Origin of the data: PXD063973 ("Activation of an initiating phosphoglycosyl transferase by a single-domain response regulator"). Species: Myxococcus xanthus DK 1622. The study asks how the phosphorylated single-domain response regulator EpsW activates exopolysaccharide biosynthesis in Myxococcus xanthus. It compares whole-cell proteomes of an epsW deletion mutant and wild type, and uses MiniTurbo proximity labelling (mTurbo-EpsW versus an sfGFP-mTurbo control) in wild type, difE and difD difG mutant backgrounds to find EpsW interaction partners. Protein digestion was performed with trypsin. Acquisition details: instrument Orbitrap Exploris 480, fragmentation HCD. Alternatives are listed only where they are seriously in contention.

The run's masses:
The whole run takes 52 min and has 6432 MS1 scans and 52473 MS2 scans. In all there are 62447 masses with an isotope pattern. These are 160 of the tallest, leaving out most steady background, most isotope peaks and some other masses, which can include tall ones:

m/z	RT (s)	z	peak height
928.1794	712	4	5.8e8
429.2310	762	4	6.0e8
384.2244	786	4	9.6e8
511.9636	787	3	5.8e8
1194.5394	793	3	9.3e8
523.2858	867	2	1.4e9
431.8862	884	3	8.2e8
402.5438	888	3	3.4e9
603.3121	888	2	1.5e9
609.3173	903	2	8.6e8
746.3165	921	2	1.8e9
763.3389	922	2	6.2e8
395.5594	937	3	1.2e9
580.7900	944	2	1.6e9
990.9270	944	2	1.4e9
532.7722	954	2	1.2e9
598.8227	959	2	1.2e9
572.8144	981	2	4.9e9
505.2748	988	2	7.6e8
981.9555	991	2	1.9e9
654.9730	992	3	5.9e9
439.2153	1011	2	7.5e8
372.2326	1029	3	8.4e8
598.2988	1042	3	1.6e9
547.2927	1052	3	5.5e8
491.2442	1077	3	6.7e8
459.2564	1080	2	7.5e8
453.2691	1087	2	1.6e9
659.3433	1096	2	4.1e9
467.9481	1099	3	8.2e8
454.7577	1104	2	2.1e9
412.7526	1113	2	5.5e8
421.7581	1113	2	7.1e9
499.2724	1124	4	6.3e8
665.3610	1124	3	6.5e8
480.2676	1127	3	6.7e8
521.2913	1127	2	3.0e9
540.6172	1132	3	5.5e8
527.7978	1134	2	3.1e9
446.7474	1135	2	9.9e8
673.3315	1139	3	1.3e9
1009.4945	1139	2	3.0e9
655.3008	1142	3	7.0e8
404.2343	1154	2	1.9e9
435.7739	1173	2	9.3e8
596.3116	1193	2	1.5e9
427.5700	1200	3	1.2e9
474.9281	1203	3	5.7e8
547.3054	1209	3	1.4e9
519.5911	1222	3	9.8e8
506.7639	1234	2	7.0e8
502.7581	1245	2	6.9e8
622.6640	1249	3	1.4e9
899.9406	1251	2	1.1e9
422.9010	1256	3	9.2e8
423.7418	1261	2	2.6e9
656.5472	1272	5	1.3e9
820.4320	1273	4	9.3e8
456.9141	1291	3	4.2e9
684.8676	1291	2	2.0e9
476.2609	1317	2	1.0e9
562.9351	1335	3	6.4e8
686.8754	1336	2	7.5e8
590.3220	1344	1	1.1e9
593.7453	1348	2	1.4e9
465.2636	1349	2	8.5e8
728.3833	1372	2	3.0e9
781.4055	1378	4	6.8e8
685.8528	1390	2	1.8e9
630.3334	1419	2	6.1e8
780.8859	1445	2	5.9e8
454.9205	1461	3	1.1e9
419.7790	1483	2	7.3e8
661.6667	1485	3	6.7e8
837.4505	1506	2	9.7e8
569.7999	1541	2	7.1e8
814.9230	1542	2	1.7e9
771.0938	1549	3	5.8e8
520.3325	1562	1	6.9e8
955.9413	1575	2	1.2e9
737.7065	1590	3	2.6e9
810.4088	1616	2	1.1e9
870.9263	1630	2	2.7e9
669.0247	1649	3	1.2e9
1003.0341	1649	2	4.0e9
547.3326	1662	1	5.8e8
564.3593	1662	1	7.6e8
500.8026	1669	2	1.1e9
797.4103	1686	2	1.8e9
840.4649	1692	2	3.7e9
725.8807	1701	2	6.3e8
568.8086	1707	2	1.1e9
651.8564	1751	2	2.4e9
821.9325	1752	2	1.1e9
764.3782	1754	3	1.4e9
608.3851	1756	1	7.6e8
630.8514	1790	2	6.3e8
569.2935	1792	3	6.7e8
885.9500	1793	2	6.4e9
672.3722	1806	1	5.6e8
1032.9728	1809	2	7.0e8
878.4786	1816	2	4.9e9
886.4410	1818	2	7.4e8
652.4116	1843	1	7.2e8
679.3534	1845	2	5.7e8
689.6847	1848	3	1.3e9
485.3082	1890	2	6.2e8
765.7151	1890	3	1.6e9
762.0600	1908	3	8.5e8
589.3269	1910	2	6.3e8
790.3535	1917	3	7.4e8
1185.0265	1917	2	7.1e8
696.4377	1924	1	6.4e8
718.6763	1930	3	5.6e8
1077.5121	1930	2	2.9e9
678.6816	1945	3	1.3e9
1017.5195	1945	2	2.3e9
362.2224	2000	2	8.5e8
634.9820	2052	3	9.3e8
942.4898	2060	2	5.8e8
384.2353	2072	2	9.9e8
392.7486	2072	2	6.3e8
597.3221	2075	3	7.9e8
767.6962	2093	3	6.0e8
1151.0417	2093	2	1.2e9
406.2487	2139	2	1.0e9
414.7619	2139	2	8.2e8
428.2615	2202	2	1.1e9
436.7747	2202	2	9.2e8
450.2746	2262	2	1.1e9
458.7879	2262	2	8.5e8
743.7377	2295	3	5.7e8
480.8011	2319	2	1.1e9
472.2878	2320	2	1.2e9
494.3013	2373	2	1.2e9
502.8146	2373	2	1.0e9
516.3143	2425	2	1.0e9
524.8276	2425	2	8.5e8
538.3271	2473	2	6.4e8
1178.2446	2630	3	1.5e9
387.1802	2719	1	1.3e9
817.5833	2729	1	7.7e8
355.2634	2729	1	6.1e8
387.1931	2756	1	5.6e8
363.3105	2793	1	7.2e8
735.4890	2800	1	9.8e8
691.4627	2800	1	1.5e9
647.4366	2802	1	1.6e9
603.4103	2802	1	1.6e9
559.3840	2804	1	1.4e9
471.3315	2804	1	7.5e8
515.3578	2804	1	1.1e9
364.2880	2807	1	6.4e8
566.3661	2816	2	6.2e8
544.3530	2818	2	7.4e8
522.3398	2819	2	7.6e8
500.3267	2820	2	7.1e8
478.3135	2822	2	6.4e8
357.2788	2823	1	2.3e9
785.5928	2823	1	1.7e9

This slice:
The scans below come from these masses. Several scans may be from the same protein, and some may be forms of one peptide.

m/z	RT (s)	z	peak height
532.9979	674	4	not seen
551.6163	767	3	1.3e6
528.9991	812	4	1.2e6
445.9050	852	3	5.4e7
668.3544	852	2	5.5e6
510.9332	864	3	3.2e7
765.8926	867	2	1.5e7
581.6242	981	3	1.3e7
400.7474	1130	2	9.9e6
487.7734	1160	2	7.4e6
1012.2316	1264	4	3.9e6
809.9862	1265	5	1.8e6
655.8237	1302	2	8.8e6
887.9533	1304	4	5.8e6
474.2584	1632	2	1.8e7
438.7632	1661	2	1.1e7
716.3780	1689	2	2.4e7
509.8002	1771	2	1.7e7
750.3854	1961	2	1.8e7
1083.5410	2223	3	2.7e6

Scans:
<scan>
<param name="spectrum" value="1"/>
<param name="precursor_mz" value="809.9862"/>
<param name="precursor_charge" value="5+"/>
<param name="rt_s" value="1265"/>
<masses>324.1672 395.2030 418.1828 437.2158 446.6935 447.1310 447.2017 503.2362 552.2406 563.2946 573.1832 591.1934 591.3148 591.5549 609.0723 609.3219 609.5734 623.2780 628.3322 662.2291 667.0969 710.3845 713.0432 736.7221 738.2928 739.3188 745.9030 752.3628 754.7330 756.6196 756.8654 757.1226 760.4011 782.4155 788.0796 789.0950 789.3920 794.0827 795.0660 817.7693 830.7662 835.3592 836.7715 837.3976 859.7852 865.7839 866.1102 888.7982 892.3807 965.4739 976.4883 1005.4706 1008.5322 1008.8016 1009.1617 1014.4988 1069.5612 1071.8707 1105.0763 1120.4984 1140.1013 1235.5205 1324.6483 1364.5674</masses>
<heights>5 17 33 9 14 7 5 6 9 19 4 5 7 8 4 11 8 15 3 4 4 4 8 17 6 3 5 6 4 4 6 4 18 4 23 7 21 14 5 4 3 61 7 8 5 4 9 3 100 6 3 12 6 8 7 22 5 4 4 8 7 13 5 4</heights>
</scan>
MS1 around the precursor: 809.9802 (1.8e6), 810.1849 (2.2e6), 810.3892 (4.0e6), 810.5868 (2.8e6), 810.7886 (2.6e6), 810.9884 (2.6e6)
Candidate peptides:
1. HSVAPAPEPEPAKRPATTVAEAATAGSSEDDLGPDADFDR, 99%
From: GYF domain-containing protein (MXAN_2752, Q1D8Q4)
Ion assignments: 892.38 y8+, 835.36 y7+, 418.18 y7++, 1014.50 b31+++, 789.39 b8+, 563.29 b6+, 760.40 b23+++, 395.20 b4+, 736.72 b22+++, 623.28 y5+, 446.69 y8++, 794.08 b24+++, 1235.52 y11+, 1005.47 y9+, 552.24 y4+, 437.22 y3+, 1120.50 y10+, 713.04 b21+++, 836.77 b26+++, 1140.10 b23++, 503.24 y9++, 324.17 b3+, 865.78 b27+++, 1364.57 y12+, 817.77 b25+++

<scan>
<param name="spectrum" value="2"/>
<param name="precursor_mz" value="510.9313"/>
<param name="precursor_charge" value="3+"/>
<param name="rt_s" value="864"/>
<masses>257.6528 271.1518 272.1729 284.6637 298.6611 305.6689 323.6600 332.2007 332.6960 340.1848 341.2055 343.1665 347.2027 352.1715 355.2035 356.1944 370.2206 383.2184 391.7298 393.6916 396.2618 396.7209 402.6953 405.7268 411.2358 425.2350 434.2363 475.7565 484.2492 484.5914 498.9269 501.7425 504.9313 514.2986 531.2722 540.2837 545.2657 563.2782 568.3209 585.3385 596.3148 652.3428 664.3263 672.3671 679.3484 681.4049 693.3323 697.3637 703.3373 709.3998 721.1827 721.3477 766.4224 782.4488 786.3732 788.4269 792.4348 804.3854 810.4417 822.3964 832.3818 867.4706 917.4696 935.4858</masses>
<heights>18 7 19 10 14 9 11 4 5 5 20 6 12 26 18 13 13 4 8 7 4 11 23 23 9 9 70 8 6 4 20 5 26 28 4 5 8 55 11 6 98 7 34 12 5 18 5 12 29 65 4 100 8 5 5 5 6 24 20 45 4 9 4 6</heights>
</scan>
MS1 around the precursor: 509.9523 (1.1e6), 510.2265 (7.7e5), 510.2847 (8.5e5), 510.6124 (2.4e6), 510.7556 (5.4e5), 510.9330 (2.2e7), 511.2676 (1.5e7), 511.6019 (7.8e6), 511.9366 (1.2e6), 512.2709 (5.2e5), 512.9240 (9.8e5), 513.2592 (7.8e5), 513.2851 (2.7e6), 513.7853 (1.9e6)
Candidate peptides:
1. GGRVPELTGTESTAR, 99%
From: GYF domain-containing protein (MXAN_2752, Q1D8Q4)
Ion assignments: 721.35 y7+, 596.31 b6+, 434.24 y4+, 709.40 b7+, 563.28 y5+, 822.40 y8+, 664.33 y6+, 703.34 y7-H2O+, 352.17 y7-H2O++, 504.93 p-H2O+++, 804.39 y8-H2O+, 402.70 y8-H2O++, 405.73 b8++, 810.44 b8+, 681.40 a7+, 355.20 b7++, 298.66 b6++, 370.22 b4+, 347.20 y3+, 396.72 b8-H2O++, 568.32 a6+, 323.66 y6-H2O++, 867.47 b9+, 425.24 b9-H2O++, 545.27 y5-H2O+, 475.76 b10-H2O++, 271.15 b3+, 792.43 b8-H2O+, 935.49 y9+, 782.45 a8+, 540.28 b11-H2O++, 340.18 internal-PEL, 917.47 y9-H2O+

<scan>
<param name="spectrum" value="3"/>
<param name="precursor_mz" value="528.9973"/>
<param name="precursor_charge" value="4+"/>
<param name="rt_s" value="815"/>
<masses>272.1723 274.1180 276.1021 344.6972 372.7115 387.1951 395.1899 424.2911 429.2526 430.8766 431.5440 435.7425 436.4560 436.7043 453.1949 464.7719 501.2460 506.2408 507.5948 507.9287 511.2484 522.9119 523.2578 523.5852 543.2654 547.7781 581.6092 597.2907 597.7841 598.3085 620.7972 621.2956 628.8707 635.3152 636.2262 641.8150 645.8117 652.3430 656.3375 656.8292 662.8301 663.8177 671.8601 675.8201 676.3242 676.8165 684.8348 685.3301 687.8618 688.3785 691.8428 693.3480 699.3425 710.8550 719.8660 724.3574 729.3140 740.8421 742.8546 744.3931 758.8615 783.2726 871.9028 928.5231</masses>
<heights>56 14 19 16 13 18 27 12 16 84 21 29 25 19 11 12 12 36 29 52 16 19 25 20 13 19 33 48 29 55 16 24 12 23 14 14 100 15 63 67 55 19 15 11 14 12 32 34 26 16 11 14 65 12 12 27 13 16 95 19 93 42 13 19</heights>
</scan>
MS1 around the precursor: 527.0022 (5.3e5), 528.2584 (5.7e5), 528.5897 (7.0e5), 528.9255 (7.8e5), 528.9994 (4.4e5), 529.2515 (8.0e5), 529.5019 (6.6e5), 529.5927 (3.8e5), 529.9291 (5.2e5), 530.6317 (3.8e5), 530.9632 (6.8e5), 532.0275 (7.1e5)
Candidate peptides:
1. AMPAPEPEPPAHDDRTEPR, 90%
From: Serine/threonine protein kinase (MXAN_5116, Q1D253)
Ion assignments: 645.81 y11++, 758.86 y13++, 430.88 y11+++, 272.17 y2+, 597.29 y10++, 506.24 y13+++, 581.61 y15+++, 395.19 internal-PAPE, 387.20 y6++, 676.32 b7-H2O+, 871.90 y15++, 453.19 internal-PEPE

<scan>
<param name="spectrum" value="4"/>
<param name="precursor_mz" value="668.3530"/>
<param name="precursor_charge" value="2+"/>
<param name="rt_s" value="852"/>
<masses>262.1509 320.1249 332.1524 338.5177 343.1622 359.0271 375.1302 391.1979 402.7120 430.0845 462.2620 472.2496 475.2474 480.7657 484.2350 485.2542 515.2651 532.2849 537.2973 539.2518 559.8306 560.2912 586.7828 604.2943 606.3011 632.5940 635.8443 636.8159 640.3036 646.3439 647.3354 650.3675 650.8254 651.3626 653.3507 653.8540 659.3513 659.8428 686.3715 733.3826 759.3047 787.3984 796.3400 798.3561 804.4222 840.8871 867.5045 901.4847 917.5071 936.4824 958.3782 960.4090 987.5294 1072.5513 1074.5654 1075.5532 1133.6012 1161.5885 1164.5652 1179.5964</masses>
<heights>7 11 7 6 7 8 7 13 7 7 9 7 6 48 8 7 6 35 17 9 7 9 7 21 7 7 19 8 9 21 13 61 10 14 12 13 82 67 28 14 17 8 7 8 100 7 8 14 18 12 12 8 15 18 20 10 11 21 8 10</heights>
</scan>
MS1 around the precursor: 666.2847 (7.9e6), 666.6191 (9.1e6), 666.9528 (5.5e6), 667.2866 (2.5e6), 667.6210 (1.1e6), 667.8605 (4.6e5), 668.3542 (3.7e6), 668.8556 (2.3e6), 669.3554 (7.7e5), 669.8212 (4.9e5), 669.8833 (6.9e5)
Candidate peptides:
1. VFERPTGSLSSR, 99%
From: GYF domain-containing protein (MXAN_2752, Q1D8Q4)
Ion assignments: 804.42 y8+, 659.35 p-H2O++, 659.84 p-NH3++, 480.77 y9++, 532.28 b4+, 1161.59 b11+, 1074.57 b10+, 1072.55 y10-NH3+, 987.53 b9+, 1133.60 a11+, 462.26 y4+, 787.40 b7+, 472.25 y9-NH3++, 402.71 y8++, 332.15 y3-NH3+, 262.15 y2+, 343.16 internal-PTGS, 485.25 b9-H2O++, 515.27 b4-NH3+

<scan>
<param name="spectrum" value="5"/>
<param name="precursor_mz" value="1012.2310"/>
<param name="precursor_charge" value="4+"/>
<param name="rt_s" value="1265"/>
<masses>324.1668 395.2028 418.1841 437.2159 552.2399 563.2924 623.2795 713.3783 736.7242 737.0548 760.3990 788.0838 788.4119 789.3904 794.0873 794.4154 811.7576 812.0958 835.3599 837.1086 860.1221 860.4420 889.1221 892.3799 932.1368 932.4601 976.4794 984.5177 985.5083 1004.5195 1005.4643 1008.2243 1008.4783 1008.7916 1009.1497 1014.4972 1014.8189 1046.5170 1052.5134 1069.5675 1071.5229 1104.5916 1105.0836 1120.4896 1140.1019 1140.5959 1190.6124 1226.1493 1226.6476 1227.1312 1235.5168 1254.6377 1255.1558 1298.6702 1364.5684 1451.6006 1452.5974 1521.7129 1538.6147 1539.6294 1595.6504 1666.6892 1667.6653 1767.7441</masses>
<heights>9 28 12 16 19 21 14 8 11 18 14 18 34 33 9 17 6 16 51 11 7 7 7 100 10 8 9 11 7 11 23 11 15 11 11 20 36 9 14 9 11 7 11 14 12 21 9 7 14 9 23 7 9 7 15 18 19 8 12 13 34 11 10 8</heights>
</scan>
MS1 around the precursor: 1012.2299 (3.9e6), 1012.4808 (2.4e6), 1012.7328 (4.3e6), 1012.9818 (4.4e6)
The same neutral mass as scan 1, at another charge and at about the same time. The peaks in common include scan 1's y5+, y7+, y7++, y8+, y9+, y10+, y11+ and y12+.
Candidate peptides:
1. HSVAPAPEPEPAKRPATTVAEAATAGSSEDDLGPDADFDR, 99%
From: GYF domain-containing protein (MXAN_2752, Q1D8Q4)
Ion assignments: 892.38 y8+, 835.36 y7+, 1595.65 y15+, 789.39 b8+, 395.20 b4+, 1005.46 y9+, 1235.52 y11+, 563.29 b6+, 1140.60 b23++ isotope, 1014.50 b31+++, 552.24 y4+, 1452.60 y13+ isotope, 737.05 b22+++ isotope, 1451.60 y13+, 794.42 b24+++ isotope, 437.22 y3+, 1364.57 y12+, 623.28 y5+, 760.40 b23+++, 1120.49 y10+, 1226.65 b25++ isotope, 1539.63 y14+ isotope, 418.18 y7++, 1538.61 y14+, 1140.10 b23++, 1105.08 b22++ isotope, 1666.69 y16+, 1004.52 b20++, 736.72 b22+++, 794.09 b24+++, 324.17 b3+, 1190.61 b24++, 1767.74 y17+, 1226.15 b25++, 860.44 b17-NH3++, 1104.59 b22++, 1254.64 b26++

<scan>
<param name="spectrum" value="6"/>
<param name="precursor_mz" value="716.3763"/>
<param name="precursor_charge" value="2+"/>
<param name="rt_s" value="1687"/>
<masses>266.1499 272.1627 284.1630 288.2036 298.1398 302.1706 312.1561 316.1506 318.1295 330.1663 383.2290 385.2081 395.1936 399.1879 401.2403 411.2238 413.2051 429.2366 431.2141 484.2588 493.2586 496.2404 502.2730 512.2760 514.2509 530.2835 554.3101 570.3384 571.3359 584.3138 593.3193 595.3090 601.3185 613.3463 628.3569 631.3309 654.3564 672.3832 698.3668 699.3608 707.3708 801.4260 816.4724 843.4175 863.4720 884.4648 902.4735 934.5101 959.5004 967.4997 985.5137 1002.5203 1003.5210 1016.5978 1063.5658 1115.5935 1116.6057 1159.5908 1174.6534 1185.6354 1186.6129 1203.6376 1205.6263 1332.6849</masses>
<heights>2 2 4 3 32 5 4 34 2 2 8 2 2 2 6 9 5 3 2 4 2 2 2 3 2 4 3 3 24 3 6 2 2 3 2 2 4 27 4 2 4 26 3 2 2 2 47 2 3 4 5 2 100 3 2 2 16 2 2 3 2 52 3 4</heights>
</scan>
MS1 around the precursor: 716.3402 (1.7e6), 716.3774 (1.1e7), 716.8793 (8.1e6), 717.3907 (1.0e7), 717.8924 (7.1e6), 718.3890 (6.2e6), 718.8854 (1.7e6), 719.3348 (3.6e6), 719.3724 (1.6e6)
Candidate peptides:
1. VESITTETPWLR, 99%
From: GYF domain-containing protein (MXAN_2752, Q1D8Q4)
Ion assignments: 1003.52 y8+, 1203.64 y10+, 902.47 y7+, 316.15 b3+, 298.14 b3-H2O+, 672.38 y5+, 801.43 y6+, 571.34 y4+, 1116.61 y9+, 411.22 b4-H2O+, 593.32 y10-H2O++, 401.24 a4+, 302.17 internal-SIT, 985.51 y8-H2O+, 312.16 internal-ESI-H2O, 707.37 p-H2O++, 1332.68 y11+, 530.28 b5+, 284.16 internal-SIT-H2O, 554.31 y4-NH3+, 512.28 b5-H2O+, 429.24 b4+, 288.20 y2+, 1185.64 y10-H2O+, 493.26 y8-H2O++, 330.17 internal-ESI, 884.46 y7-H2O+, 631.33 b6+, 431.21 internal-ESIT, 843.42 b8-H2O+, 1186.61 y10-NH3+

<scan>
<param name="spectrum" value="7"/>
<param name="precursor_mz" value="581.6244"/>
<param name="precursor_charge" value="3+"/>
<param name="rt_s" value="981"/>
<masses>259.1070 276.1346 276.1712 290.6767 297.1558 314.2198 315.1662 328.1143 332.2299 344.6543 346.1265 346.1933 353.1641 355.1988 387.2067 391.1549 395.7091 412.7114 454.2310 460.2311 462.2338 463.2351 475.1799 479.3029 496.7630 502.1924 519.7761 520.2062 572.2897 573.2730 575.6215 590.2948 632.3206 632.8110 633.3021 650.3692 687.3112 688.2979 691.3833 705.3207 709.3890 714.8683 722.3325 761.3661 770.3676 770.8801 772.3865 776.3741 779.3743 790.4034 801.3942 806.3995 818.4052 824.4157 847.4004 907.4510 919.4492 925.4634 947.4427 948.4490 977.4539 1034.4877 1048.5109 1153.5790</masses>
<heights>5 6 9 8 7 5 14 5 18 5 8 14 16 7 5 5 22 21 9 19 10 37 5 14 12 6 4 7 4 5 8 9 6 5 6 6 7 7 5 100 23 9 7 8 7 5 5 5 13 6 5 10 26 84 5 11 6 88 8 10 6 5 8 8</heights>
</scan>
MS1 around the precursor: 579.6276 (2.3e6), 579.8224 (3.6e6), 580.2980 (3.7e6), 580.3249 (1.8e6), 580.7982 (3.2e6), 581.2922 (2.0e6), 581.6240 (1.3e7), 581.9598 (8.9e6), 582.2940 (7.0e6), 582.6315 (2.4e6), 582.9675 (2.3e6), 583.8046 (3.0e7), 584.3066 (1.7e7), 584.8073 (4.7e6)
Candidate peptides: unknown

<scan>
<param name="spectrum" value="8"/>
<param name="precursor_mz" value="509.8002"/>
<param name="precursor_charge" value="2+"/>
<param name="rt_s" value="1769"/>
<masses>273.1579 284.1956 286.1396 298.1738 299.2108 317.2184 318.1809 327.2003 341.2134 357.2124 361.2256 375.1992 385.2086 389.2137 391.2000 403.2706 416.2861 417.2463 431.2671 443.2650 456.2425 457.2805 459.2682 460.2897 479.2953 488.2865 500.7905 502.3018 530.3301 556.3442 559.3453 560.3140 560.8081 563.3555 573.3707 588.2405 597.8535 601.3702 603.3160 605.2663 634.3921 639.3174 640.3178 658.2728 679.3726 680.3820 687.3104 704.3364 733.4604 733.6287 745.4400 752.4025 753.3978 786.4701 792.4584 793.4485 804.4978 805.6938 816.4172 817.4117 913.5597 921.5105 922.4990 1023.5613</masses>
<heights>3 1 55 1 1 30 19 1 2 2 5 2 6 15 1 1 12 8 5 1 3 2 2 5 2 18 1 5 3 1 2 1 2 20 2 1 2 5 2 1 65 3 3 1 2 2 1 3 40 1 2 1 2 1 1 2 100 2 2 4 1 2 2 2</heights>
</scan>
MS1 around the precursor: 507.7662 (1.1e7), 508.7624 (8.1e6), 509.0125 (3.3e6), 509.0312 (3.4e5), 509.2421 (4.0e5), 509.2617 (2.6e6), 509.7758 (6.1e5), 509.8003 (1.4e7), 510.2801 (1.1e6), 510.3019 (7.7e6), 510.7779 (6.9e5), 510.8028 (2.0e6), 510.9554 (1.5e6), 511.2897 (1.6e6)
Candidate peptides:
1. DVAVAFVIGK, 99%
From: GYF domain-containing protein (MXAN_2752, Q1D8Q4)
Ion assignments: 804.50 y8+, 634.39 y6+, 286.14 b3+, 733.46 y7+, 317.22 y3+, 563.36 y5+, 318.18 internal-VAF, 416.29 y4+, 417.25 internal-VAFV, 385.21 b4+, 431.27 internal-AFVI, 456.24 b5+, 357.21 a4+, 603.32 b6+, 500.79 p-H2O++

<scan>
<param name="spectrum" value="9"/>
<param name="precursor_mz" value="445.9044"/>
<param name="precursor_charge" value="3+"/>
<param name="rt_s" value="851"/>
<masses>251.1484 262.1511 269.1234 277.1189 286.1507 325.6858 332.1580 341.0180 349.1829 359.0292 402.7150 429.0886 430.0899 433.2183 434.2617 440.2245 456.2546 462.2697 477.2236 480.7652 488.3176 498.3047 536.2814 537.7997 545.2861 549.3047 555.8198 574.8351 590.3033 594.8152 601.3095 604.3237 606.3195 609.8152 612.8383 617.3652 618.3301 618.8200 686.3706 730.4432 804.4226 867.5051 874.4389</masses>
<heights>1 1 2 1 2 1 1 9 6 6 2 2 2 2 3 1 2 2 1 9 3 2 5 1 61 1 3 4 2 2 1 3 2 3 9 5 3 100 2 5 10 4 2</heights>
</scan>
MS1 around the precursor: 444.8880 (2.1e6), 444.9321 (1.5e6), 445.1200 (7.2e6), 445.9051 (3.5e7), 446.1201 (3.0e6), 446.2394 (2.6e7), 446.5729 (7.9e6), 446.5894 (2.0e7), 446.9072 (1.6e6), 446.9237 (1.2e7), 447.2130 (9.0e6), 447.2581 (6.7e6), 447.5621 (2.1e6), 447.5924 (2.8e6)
The same neutral mass as scan 4, in a different charge state and at about the same time. Shared peaks include that scan's y2+, y4+, y8+, y8++ and y9++.
Candidate peptides:
1. VFERPTGSLSSR, 99%
From: GYF domain-containing protein (MXAN_2752, Q1D8Q4)
Ion assignments: 618.82 y11++, 545.29 y10++, 804.42 y8+, 480.77 y9++, 349.18 y3+, 536.28 y10-H2O++, 609.82 y11-H2O++, 462.27 y4+, 606.32 y6+, 402.72 y8++, 286.15 internal-ER, 433.22 internal-FER, 874.44 b8+, 277.12 internal-FE, 549.30 y5+, 332.16 y3-NH3+, 262.15 y2+
Apparently also in the isolation window: INDKHIETIVR (3+), giving 488.32 y4+, 617.37 y5+, 730.44 y6+, 867.51 y7+

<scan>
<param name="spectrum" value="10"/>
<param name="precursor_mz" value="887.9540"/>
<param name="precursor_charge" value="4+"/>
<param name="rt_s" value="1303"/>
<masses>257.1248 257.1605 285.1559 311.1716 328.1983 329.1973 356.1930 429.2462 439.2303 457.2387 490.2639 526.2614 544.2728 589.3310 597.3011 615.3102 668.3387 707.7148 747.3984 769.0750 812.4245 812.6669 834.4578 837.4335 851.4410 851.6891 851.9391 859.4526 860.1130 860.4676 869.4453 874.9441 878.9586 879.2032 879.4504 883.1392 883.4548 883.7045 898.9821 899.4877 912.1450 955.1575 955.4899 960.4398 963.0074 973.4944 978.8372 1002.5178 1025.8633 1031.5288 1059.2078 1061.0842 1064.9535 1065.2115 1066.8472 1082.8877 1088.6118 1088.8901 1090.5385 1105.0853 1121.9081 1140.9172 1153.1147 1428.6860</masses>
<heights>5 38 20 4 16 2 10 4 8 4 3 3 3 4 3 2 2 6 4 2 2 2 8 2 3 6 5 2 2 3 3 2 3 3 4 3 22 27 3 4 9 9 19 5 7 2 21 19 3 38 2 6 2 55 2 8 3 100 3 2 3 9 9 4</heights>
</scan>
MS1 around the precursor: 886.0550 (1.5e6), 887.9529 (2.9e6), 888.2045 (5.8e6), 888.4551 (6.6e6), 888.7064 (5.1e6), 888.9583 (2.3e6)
Candidate peptides:
1. GAGVATSAAESARDPSPVQEPTRPSTPALSAVSVER, 99%
From: GYF domain-containing protein (MXAN_2752, Q1D8Q4)
Ion assignments: 1088.89 y32+++, 1065.21 y31+++, 257.16 a4+, 1031.53 y30+++, 883.70 p-NH3++++, 883.45 p-H2O++++, 978.84 y28+++, 285.16 b4+, 955.49 y27+++ isotope, 1002.52 y29+++, 328.20 a5+, 356.19 b5+, 912.15 y26+++, 1153.11 y22++, 1140.92 y34+++, 955.16 y27+++, 834.46 y16++, 439.23 b6-H2O+, 963.01 y18++, 707.71 y20+++, 1061.08 y20++, 457.24 b6+, 589.33 y5+, 899.49 y17++ isotope, 747.40 y7+, 1428.69 b16+, 429.25 a6+, 883.14 y25+++, 1121.91 y33+++, 526.26 b7-H2O+, 490.26 y4+, 597.30 b8-H2O+, 544.27 b7+, 898.98 y17++, 859.45 y24+++, 615.31 b8+, 668.34 b9-H2O+, 769.08 y22+++

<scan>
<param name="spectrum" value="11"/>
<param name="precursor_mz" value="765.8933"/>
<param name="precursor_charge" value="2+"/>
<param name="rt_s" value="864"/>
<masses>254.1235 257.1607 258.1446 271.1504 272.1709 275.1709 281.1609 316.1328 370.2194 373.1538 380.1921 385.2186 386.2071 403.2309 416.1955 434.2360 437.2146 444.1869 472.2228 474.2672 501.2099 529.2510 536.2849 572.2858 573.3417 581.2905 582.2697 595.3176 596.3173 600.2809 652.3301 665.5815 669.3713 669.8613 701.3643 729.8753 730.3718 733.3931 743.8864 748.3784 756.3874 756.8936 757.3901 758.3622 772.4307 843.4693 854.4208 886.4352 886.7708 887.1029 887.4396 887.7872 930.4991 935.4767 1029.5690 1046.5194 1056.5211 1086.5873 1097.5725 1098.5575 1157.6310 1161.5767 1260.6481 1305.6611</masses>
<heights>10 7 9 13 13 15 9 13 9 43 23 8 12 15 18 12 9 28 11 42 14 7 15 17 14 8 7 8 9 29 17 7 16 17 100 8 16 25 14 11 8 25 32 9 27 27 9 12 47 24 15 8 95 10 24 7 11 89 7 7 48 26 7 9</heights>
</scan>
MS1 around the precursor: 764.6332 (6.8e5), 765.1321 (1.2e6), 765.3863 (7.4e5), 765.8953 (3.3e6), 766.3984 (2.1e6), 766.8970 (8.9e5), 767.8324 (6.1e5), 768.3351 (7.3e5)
The same neutral mass as scan 2, in a different charge state and at about the same time. Shared peaks include scan 2's b3+, b4+, b6+, y4+ and y9+.
Candidate peptides:
1. GGRVPELTGTESTAR, 90%
From: GYF domain-containing protein (MXAN_2752, Q1D8Q4)
Ion assignments: 757.39 p-NH3++, 1161.58 y11+, 756.89 p-H2O++, 572.29 y11-H2O++, 271.15 b3+, 434.24 y4+, 935.48 y9+, 254.12 b3-NH3+, 596.32 b6+, 370.22 b4+, 581.29 y11++, 1260.65 y12+, 1097.57 b11+, 1046.52 y10-H2O+

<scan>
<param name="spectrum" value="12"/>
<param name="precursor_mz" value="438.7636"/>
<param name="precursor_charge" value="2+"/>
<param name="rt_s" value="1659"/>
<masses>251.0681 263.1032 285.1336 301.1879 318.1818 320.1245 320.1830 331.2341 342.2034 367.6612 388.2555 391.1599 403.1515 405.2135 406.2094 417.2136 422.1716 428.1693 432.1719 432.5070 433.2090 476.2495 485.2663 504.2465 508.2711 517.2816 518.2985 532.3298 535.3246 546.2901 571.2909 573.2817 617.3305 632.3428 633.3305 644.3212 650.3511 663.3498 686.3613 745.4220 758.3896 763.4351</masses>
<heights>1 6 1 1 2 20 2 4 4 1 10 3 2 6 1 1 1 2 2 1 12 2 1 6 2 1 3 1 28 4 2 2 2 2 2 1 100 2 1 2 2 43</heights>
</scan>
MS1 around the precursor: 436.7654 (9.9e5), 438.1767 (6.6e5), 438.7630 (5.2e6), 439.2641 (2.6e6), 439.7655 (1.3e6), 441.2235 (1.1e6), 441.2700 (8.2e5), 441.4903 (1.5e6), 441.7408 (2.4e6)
Candidate peptides:
1. ILDFGIAK, 55%
2. LLDFGLAK, 20%
3. LLDFGIAK, 20%
From: Serine/threonine protein kinase (MXAN_5116, Q1D253)
Ion assignments (top candidate): 650.35 y6+, 763.44 y7+, 535.32 y5+, 320.12 internal-DFG, 433.21 internal-LDFG, 388.26 y4+, 263.10 internal-DF, 342.20 b3+, 331.23 y3+, 546.29 b5+, 518.30 y5-NH3+, 318.18 internal-FGI, 632.34 y6-H2O+, 745.42 y7-H2O+, 633.33 y6-NH3+

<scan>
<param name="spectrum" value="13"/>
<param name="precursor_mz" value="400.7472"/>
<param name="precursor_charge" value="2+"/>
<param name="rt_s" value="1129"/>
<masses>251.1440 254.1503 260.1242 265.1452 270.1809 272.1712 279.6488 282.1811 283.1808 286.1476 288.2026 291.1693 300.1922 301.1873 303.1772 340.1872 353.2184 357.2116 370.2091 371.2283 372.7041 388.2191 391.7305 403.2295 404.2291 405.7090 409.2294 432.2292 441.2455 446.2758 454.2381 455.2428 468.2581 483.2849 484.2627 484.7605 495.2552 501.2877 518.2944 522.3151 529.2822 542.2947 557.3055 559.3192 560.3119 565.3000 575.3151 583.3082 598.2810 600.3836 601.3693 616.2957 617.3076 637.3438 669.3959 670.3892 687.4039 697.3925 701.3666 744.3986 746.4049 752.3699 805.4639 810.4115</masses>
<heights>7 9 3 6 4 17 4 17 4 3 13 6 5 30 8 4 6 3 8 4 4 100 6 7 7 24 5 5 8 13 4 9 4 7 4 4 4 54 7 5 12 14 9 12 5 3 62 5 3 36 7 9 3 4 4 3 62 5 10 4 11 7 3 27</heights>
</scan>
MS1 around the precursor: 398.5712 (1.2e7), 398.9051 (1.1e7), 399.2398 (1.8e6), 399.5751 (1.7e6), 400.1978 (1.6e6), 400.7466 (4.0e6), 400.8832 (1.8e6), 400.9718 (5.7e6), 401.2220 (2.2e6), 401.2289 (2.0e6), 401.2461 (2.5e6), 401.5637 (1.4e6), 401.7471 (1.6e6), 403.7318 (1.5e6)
Candidate peptides:
1. LSVLPSGK, 60%
2. something unlisted, 40%
From: GYF domain-containing protein (MXAN_2752, Q1D8Q4), if the peptide is right
Ion assignments: 388.22 y4+, 687.40 y7+, 282.18 b3-H2O+, 370.21 y4-H2O+, 483.28 y5-H2O+, 291.17 y3+, 300.19 b3+, 669.40 y7-H2O+, 670.39 y7-NH3+

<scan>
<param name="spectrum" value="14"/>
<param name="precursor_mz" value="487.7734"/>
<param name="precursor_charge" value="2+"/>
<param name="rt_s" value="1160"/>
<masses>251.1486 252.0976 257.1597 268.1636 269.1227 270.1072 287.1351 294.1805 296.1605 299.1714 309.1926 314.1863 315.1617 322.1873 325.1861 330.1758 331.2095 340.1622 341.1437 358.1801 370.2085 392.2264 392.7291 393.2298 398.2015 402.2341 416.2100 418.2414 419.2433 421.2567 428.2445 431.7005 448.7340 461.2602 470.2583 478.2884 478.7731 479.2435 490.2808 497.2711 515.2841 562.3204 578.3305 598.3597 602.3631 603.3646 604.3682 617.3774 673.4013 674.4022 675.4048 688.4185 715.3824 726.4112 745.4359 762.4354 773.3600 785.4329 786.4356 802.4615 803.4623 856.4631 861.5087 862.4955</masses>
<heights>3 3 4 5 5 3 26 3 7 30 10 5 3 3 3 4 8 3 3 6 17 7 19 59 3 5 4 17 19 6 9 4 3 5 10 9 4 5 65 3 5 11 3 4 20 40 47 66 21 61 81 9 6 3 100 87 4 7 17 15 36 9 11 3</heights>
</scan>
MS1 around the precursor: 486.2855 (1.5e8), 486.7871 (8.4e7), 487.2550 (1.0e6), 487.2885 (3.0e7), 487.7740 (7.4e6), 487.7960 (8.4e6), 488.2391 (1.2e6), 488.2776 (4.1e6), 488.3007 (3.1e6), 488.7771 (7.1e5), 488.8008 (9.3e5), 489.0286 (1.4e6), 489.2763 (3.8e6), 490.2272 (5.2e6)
Candidate peptides:
1. TQGAPVVFR, 99%
From: GYF domain-containing protein (MXAN_2752, Q1D8Q4)
Ion assignments: 745.44 y7+, 617.38 y5+, 287.14 b3+, 309.19 y5++, 688.42 y6+, 856.46 y8-NH3+, 421.26 y3+, 268.16 internal-APV, 269.12 b3-H2O+, 478.77 p-H2O++, 341.14 b4-NH3+, 322.19 y2+, 270.11 b3-NH3+, 325.19 internal-GAPV, 340.16 b4-H2O+
Apparently also in the isolation window: GLQAIASGVR (2+), giving 299.17 b3+, 331.21 y3+, 370.21 b4+, 418.24 y4+, 602.36 y6+, 673.40 y7+

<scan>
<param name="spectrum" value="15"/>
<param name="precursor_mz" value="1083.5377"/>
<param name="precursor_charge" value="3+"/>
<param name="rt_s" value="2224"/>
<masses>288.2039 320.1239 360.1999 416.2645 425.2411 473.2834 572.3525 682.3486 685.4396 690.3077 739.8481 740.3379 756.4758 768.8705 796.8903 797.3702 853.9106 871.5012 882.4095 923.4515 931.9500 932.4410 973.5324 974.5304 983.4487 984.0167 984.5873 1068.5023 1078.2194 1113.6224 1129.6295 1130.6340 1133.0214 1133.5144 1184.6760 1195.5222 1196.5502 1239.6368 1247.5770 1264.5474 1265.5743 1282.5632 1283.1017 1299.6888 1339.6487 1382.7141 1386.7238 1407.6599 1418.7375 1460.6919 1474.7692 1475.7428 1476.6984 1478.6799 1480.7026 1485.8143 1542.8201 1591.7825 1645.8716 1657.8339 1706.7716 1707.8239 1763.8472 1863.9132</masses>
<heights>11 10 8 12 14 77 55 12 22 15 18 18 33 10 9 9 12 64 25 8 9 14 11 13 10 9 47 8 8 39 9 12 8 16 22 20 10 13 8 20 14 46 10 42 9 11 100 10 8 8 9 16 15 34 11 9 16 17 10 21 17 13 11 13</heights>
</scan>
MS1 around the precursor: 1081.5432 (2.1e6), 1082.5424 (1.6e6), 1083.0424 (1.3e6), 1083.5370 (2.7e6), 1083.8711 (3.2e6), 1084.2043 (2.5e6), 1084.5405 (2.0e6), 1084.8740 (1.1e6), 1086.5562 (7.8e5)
Candidate peptides:
1. EVAPERPDEGDSPVLDGVSDAELDAIVGQLR, 99%
From: GYF domain-containing protein (MXAN_2752, Q1D8Q4)
Ion assignments: 1386.72 y13+, 473.28 y4+, 871.50 y8+, 572.35 y5+, 984.59 y9+, 1282.56 b12+, 1299.69 y12+, 1113.62 y10+, 1478.68 b14+, 756.48 y7+, 882.41 b17++, 1184.68 y11+, 685.44 y6+, 1657.83 y16+, 1195.52 b11+, 1264.55 b12-H2O+, 739.85 b14++, 1706.77 b16+, 1591.78 b15+, 1133.51 b22++ isotope, 1542.82 y15+, 690.31 b13++, 425.24 internal-PVLD, 853.91 b16++, 416.26 y3+, 682.35 b6+, 288.20 y2+, 984.02 y19++, 1485.81 y14+, 931.95 b18++, 1068.50 b21++, 1133.02 b22++, 1460.69 b14-H2O+

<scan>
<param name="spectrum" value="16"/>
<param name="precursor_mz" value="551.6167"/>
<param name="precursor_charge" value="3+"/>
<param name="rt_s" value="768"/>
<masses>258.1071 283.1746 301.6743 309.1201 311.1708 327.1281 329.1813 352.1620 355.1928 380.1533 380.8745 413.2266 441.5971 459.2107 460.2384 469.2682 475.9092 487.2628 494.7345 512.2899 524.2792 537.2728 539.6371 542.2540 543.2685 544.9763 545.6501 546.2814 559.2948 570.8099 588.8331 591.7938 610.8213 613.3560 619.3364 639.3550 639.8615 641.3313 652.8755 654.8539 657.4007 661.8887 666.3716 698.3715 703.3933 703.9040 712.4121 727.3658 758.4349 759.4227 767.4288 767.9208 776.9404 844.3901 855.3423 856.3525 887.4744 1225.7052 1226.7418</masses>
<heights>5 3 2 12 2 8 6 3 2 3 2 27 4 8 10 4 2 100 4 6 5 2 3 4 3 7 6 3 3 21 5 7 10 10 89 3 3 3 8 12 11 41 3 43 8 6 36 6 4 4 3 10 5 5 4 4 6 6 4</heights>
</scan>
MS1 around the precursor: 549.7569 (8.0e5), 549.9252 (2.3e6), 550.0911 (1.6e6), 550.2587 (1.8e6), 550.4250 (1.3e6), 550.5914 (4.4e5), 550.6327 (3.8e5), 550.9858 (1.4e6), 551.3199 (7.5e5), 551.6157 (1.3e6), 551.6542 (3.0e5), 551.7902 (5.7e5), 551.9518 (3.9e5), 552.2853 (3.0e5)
Candidate peptides:
1. EQSAPPQEGDRAVLR, 90%
From: GYF domain-containing protein (MXAN_2752, Q1D8Q4)
Ion assignments: 619.34 y11++, 698.37 y13++, 712.41 y6-NH3+, 570.81 y10++, 654.85 y12++, 610.82 y11-NH3++, 327.13 b3-H2O+, 258.11 b2+

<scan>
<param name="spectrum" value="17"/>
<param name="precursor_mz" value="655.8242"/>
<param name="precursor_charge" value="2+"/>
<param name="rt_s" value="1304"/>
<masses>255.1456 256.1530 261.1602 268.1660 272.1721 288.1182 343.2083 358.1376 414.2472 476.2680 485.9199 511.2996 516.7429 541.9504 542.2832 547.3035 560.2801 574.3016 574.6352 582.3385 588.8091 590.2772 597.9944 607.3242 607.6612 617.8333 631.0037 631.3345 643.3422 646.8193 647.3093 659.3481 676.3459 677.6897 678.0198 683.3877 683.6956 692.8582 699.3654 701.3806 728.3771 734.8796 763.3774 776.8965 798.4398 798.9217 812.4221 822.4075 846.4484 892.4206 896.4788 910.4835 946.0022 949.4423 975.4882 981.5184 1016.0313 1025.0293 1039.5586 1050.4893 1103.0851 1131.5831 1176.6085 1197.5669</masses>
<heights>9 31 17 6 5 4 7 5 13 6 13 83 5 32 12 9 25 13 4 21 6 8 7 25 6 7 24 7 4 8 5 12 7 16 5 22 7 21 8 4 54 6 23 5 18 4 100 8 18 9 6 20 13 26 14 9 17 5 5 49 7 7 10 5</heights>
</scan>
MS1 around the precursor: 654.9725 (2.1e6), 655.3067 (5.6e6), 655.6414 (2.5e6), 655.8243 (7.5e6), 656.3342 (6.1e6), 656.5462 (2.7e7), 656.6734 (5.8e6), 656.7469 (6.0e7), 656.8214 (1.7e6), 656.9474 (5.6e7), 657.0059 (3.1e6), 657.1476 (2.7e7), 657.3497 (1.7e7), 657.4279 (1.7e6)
Candidate peptides:
1. LFTGESEAAVMR, 99%
From: Serine/threonine protein kinase (MXAN_5116, Q1D253)
Ion assignments: 1050.49 y10+, 949.44 y9+, 763.38 y7+, 261.16 b2+, 547.30 y5+, 892.42 y8+, 646.82 p-H2O++, 590.28 y11-H2O++, 676.35 y6+, 476.27 y4+, 516.74 y10-H2O++, 647.31 p-NH3++, 1197.57 y11+
Apparently also in the isolation window: RGQGPETTIVHHAAPAPVAASVGVEYTAPAAPR (5+), giving 272.17 y2+, 343.21 y3+, 414.25 y4+, 511.30 y5+, 582.34 y6+, 683.39 y7+, 846.45 y8+, 975.49 y9+, 1039.56 b10+, 1131.58 y11+, 1176.61 b11+

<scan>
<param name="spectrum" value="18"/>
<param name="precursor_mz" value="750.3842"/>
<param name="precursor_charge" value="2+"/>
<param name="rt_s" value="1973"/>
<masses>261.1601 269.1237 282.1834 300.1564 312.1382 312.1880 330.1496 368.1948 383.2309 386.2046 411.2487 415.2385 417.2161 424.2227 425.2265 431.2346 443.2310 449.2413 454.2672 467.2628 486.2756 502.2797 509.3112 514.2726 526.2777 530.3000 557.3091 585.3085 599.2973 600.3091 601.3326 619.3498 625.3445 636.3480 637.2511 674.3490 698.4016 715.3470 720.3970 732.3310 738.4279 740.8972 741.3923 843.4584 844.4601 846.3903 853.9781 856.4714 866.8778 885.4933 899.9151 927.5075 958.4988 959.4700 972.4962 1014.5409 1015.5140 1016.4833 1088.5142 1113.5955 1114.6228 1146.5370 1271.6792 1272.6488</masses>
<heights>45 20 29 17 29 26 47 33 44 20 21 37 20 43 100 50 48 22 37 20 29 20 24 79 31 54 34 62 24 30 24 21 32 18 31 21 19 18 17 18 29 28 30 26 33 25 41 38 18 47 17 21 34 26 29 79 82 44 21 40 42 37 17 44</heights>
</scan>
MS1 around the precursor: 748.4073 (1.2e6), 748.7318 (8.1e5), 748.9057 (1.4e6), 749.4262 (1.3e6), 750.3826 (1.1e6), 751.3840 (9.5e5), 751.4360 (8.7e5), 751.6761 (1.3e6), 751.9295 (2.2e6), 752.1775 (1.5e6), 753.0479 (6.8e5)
Candidate peptides:
1. LNLAELMDAPAEGR, 90%
From: Uncharacterized protein (MXAN_6342, Q1CYQ6)
Ion assignments: 1272.65 y12+, 600.31 y6+, 741.39 p-H2O++, 959.47 y9+, 846.39 y8+, 1088.51 y10+, 715.35 y7+

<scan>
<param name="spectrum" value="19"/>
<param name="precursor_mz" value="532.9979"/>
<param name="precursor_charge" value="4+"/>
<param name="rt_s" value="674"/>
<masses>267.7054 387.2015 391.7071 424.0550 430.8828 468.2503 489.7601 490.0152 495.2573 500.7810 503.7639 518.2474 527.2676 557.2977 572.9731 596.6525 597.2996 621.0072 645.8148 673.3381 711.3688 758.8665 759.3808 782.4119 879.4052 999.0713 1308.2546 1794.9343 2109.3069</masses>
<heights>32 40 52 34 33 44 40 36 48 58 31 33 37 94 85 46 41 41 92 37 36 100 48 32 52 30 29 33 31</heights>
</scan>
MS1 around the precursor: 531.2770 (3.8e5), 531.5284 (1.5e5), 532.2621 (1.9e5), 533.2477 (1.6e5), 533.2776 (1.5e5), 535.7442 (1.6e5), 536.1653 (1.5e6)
Against scan 3, this peptide measures about 16.00 Da heavier. Shared peaks include scan 3's y6++, y11++, y11+++ and y13++.
Candidate peptides:
1. AM[+15.9949]PAPEPEPPAHDDRTEPR, 60%
2. something unlisted, 40%
From: Serine/threonine protein kinase (MXAN_5116, Q1D253), if the peptide is right
Ion assignments: 758.87 y13++, 645.81 y11++, 387.20 y6++, 430.88 y11+++

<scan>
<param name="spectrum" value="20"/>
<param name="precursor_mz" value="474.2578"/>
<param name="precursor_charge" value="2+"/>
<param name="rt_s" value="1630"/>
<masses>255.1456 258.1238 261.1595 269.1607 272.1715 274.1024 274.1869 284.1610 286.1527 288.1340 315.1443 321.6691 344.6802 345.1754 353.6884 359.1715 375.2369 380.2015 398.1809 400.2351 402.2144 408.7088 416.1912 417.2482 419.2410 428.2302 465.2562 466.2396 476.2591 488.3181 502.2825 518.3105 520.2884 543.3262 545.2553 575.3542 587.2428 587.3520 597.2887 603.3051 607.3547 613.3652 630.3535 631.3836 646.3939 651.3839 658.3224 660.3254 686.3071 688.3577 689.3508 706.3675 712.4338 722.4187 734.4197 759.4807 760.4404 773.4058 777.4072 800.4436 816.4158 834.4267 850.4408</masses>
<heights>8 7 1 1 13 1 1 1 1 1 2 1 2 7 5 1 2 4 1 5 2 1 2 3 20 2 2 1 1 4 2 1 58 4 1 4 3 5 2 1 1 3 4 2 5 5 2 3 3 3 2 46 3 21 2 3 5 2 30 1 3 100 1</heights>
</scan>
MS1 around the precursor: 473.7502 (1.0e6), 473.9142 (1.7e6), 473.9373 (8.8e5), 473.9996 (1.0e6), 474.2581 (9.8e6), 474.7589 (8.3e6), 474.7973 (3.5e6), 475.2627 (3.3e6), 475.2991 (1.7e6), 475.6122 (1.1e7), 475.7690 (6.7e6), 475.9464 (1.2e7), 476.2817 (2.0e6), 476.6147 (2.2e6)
Candidate peptides:
1. IGAWTFPR, 99%
From: GYF domain-containing protein (MXAN_2752, Q1D8Q4)
Ion assignments: 834.43 y7+, 520.29 y4+, 706.37 y5+, 777.41 y6+, 419.24 y3+, 272.17 y2+, 255.15 y2-NH3+, 258.12 internal-AW, 345.18 y5-NH3++, 400.24 a4+, 353.69 y5++, 380.20 y6-H2O++, 688.36 y5-H2O+, 816.42 y7-H2O+, 428.23 b4+, 465.26 p-H2O++, 402.21 y3-NH3+, 315.14 internal-GAW, 502.28 y4-H2O+, 344.68 y5-H2O++, 416.19 internal-GAWT, 773.41 b7+, 408.71 y7-H2O++, 359.17 internal-AWT, 288.13 internal-WT
Apparently also in the isolation window: LLAYLTVR (2+), giving 274.19 y2+, 375.24 y3+, 488.32 y4+, 651.38 y5+, 722.42 y6+

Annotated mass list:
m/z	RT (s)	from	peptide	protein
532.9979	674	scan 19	AM[+15.9949]PAPEPEPPAHDDRTEPR (uncertain)	Serine/threonine protein kinase (Q1D253), if the peptide is right
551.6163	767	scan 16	EQSAPPQEGDRAVLR	GYF domain-containing protein (Q1D8Q4)
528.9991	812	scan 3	AMPAPEPEPPAHDDRTEPR	Serine/threonine protein kinase (Q1D253)
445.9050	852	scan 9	VFERPTGSLSSR	GYF domain-containing protein (Q1D8Q4)
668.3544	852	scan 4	VFERPTGSLSSR	GYF domain-containing protein (Q1D8Q4)
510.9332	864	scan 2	GGRVPELTGTESTAR	GYF domain-containing protein (Q1D8Q4)
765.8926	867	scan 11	GGRVPELTGTESTAR	GYF domain-containing protein (Q1D8Q4)
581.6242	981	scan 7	no label	-
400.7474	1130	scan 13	LSVLPSGK (uncertain)	GYF domain-containing protein (Q1D8Q4), if the peptide is right
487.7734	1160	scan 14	TQGAPVVFR	GYF domain-containing protein (Q1D8Q4)
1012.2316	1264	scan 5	HSVAPAPEPEPAKRPATTVAEAATAGSSEDDLGPDADFDR	GYF domain-containing protein (Q1D8Q4)
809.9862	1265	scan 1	HSVAPAPEPEPAKRPATTVAEAATAGSSEDDLGPDADFDR	GYF domain-containing protein (Q1D8Q4)
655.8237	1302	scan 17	LFTGESEAAVMR	Serine/threonine protein kinase (Q1D253)
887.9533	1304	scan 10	GAGVATSAAESARDPSPVQEPTRPSTPALSAVSVER	GYF domain-containing protein (Q1D8Q4)
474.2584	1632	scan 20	IGAWTFPR	GYF domain-containing protein (Q1D8Q4)
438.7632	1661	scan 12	ILDFGIAK (I or L uncertain)	Serine/threonine protein kinase (Q1D253)
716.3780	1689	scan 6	VESITTETPWLR	GYF domain-containing protein (Q1D8Q4)
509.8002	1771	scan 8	DVAVAFVIGK	GYF domain-containing protein (Q1D8Q4)
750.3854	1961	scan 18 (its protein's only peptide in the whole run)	LNLAELMDAPAEGR	Uncharacterized protein (Q1CYQ6) (rests on one peptide)
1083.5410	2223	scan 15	EVAPERPDEGDSPVLDGVSDAELDAIVGQLR	GYF domain-containing protein (Q1D8Q4)

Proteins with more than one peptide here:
- Scans 1, 2, 4, 5, 6, 8, 9, 10, 11, 14, 15, 16 and 20: 10 peptides of GYF domain-containing protein (MXAN_2752, Q1D8Q4). These scans cover residues 32-62, 410-460, 474-535, 587-601, 610-621, 633-640 and 643-651 of its 654 residues. Scan 13 may belong here too.
- Scans 3, 12 and 17: 3 peptides of Serine/threonine protein kinase (MXAN_5116, Q1D253). These scans cover residues 170-177, 229-240 and 350-368 of its 408 residues. Scan 19 may belong here too.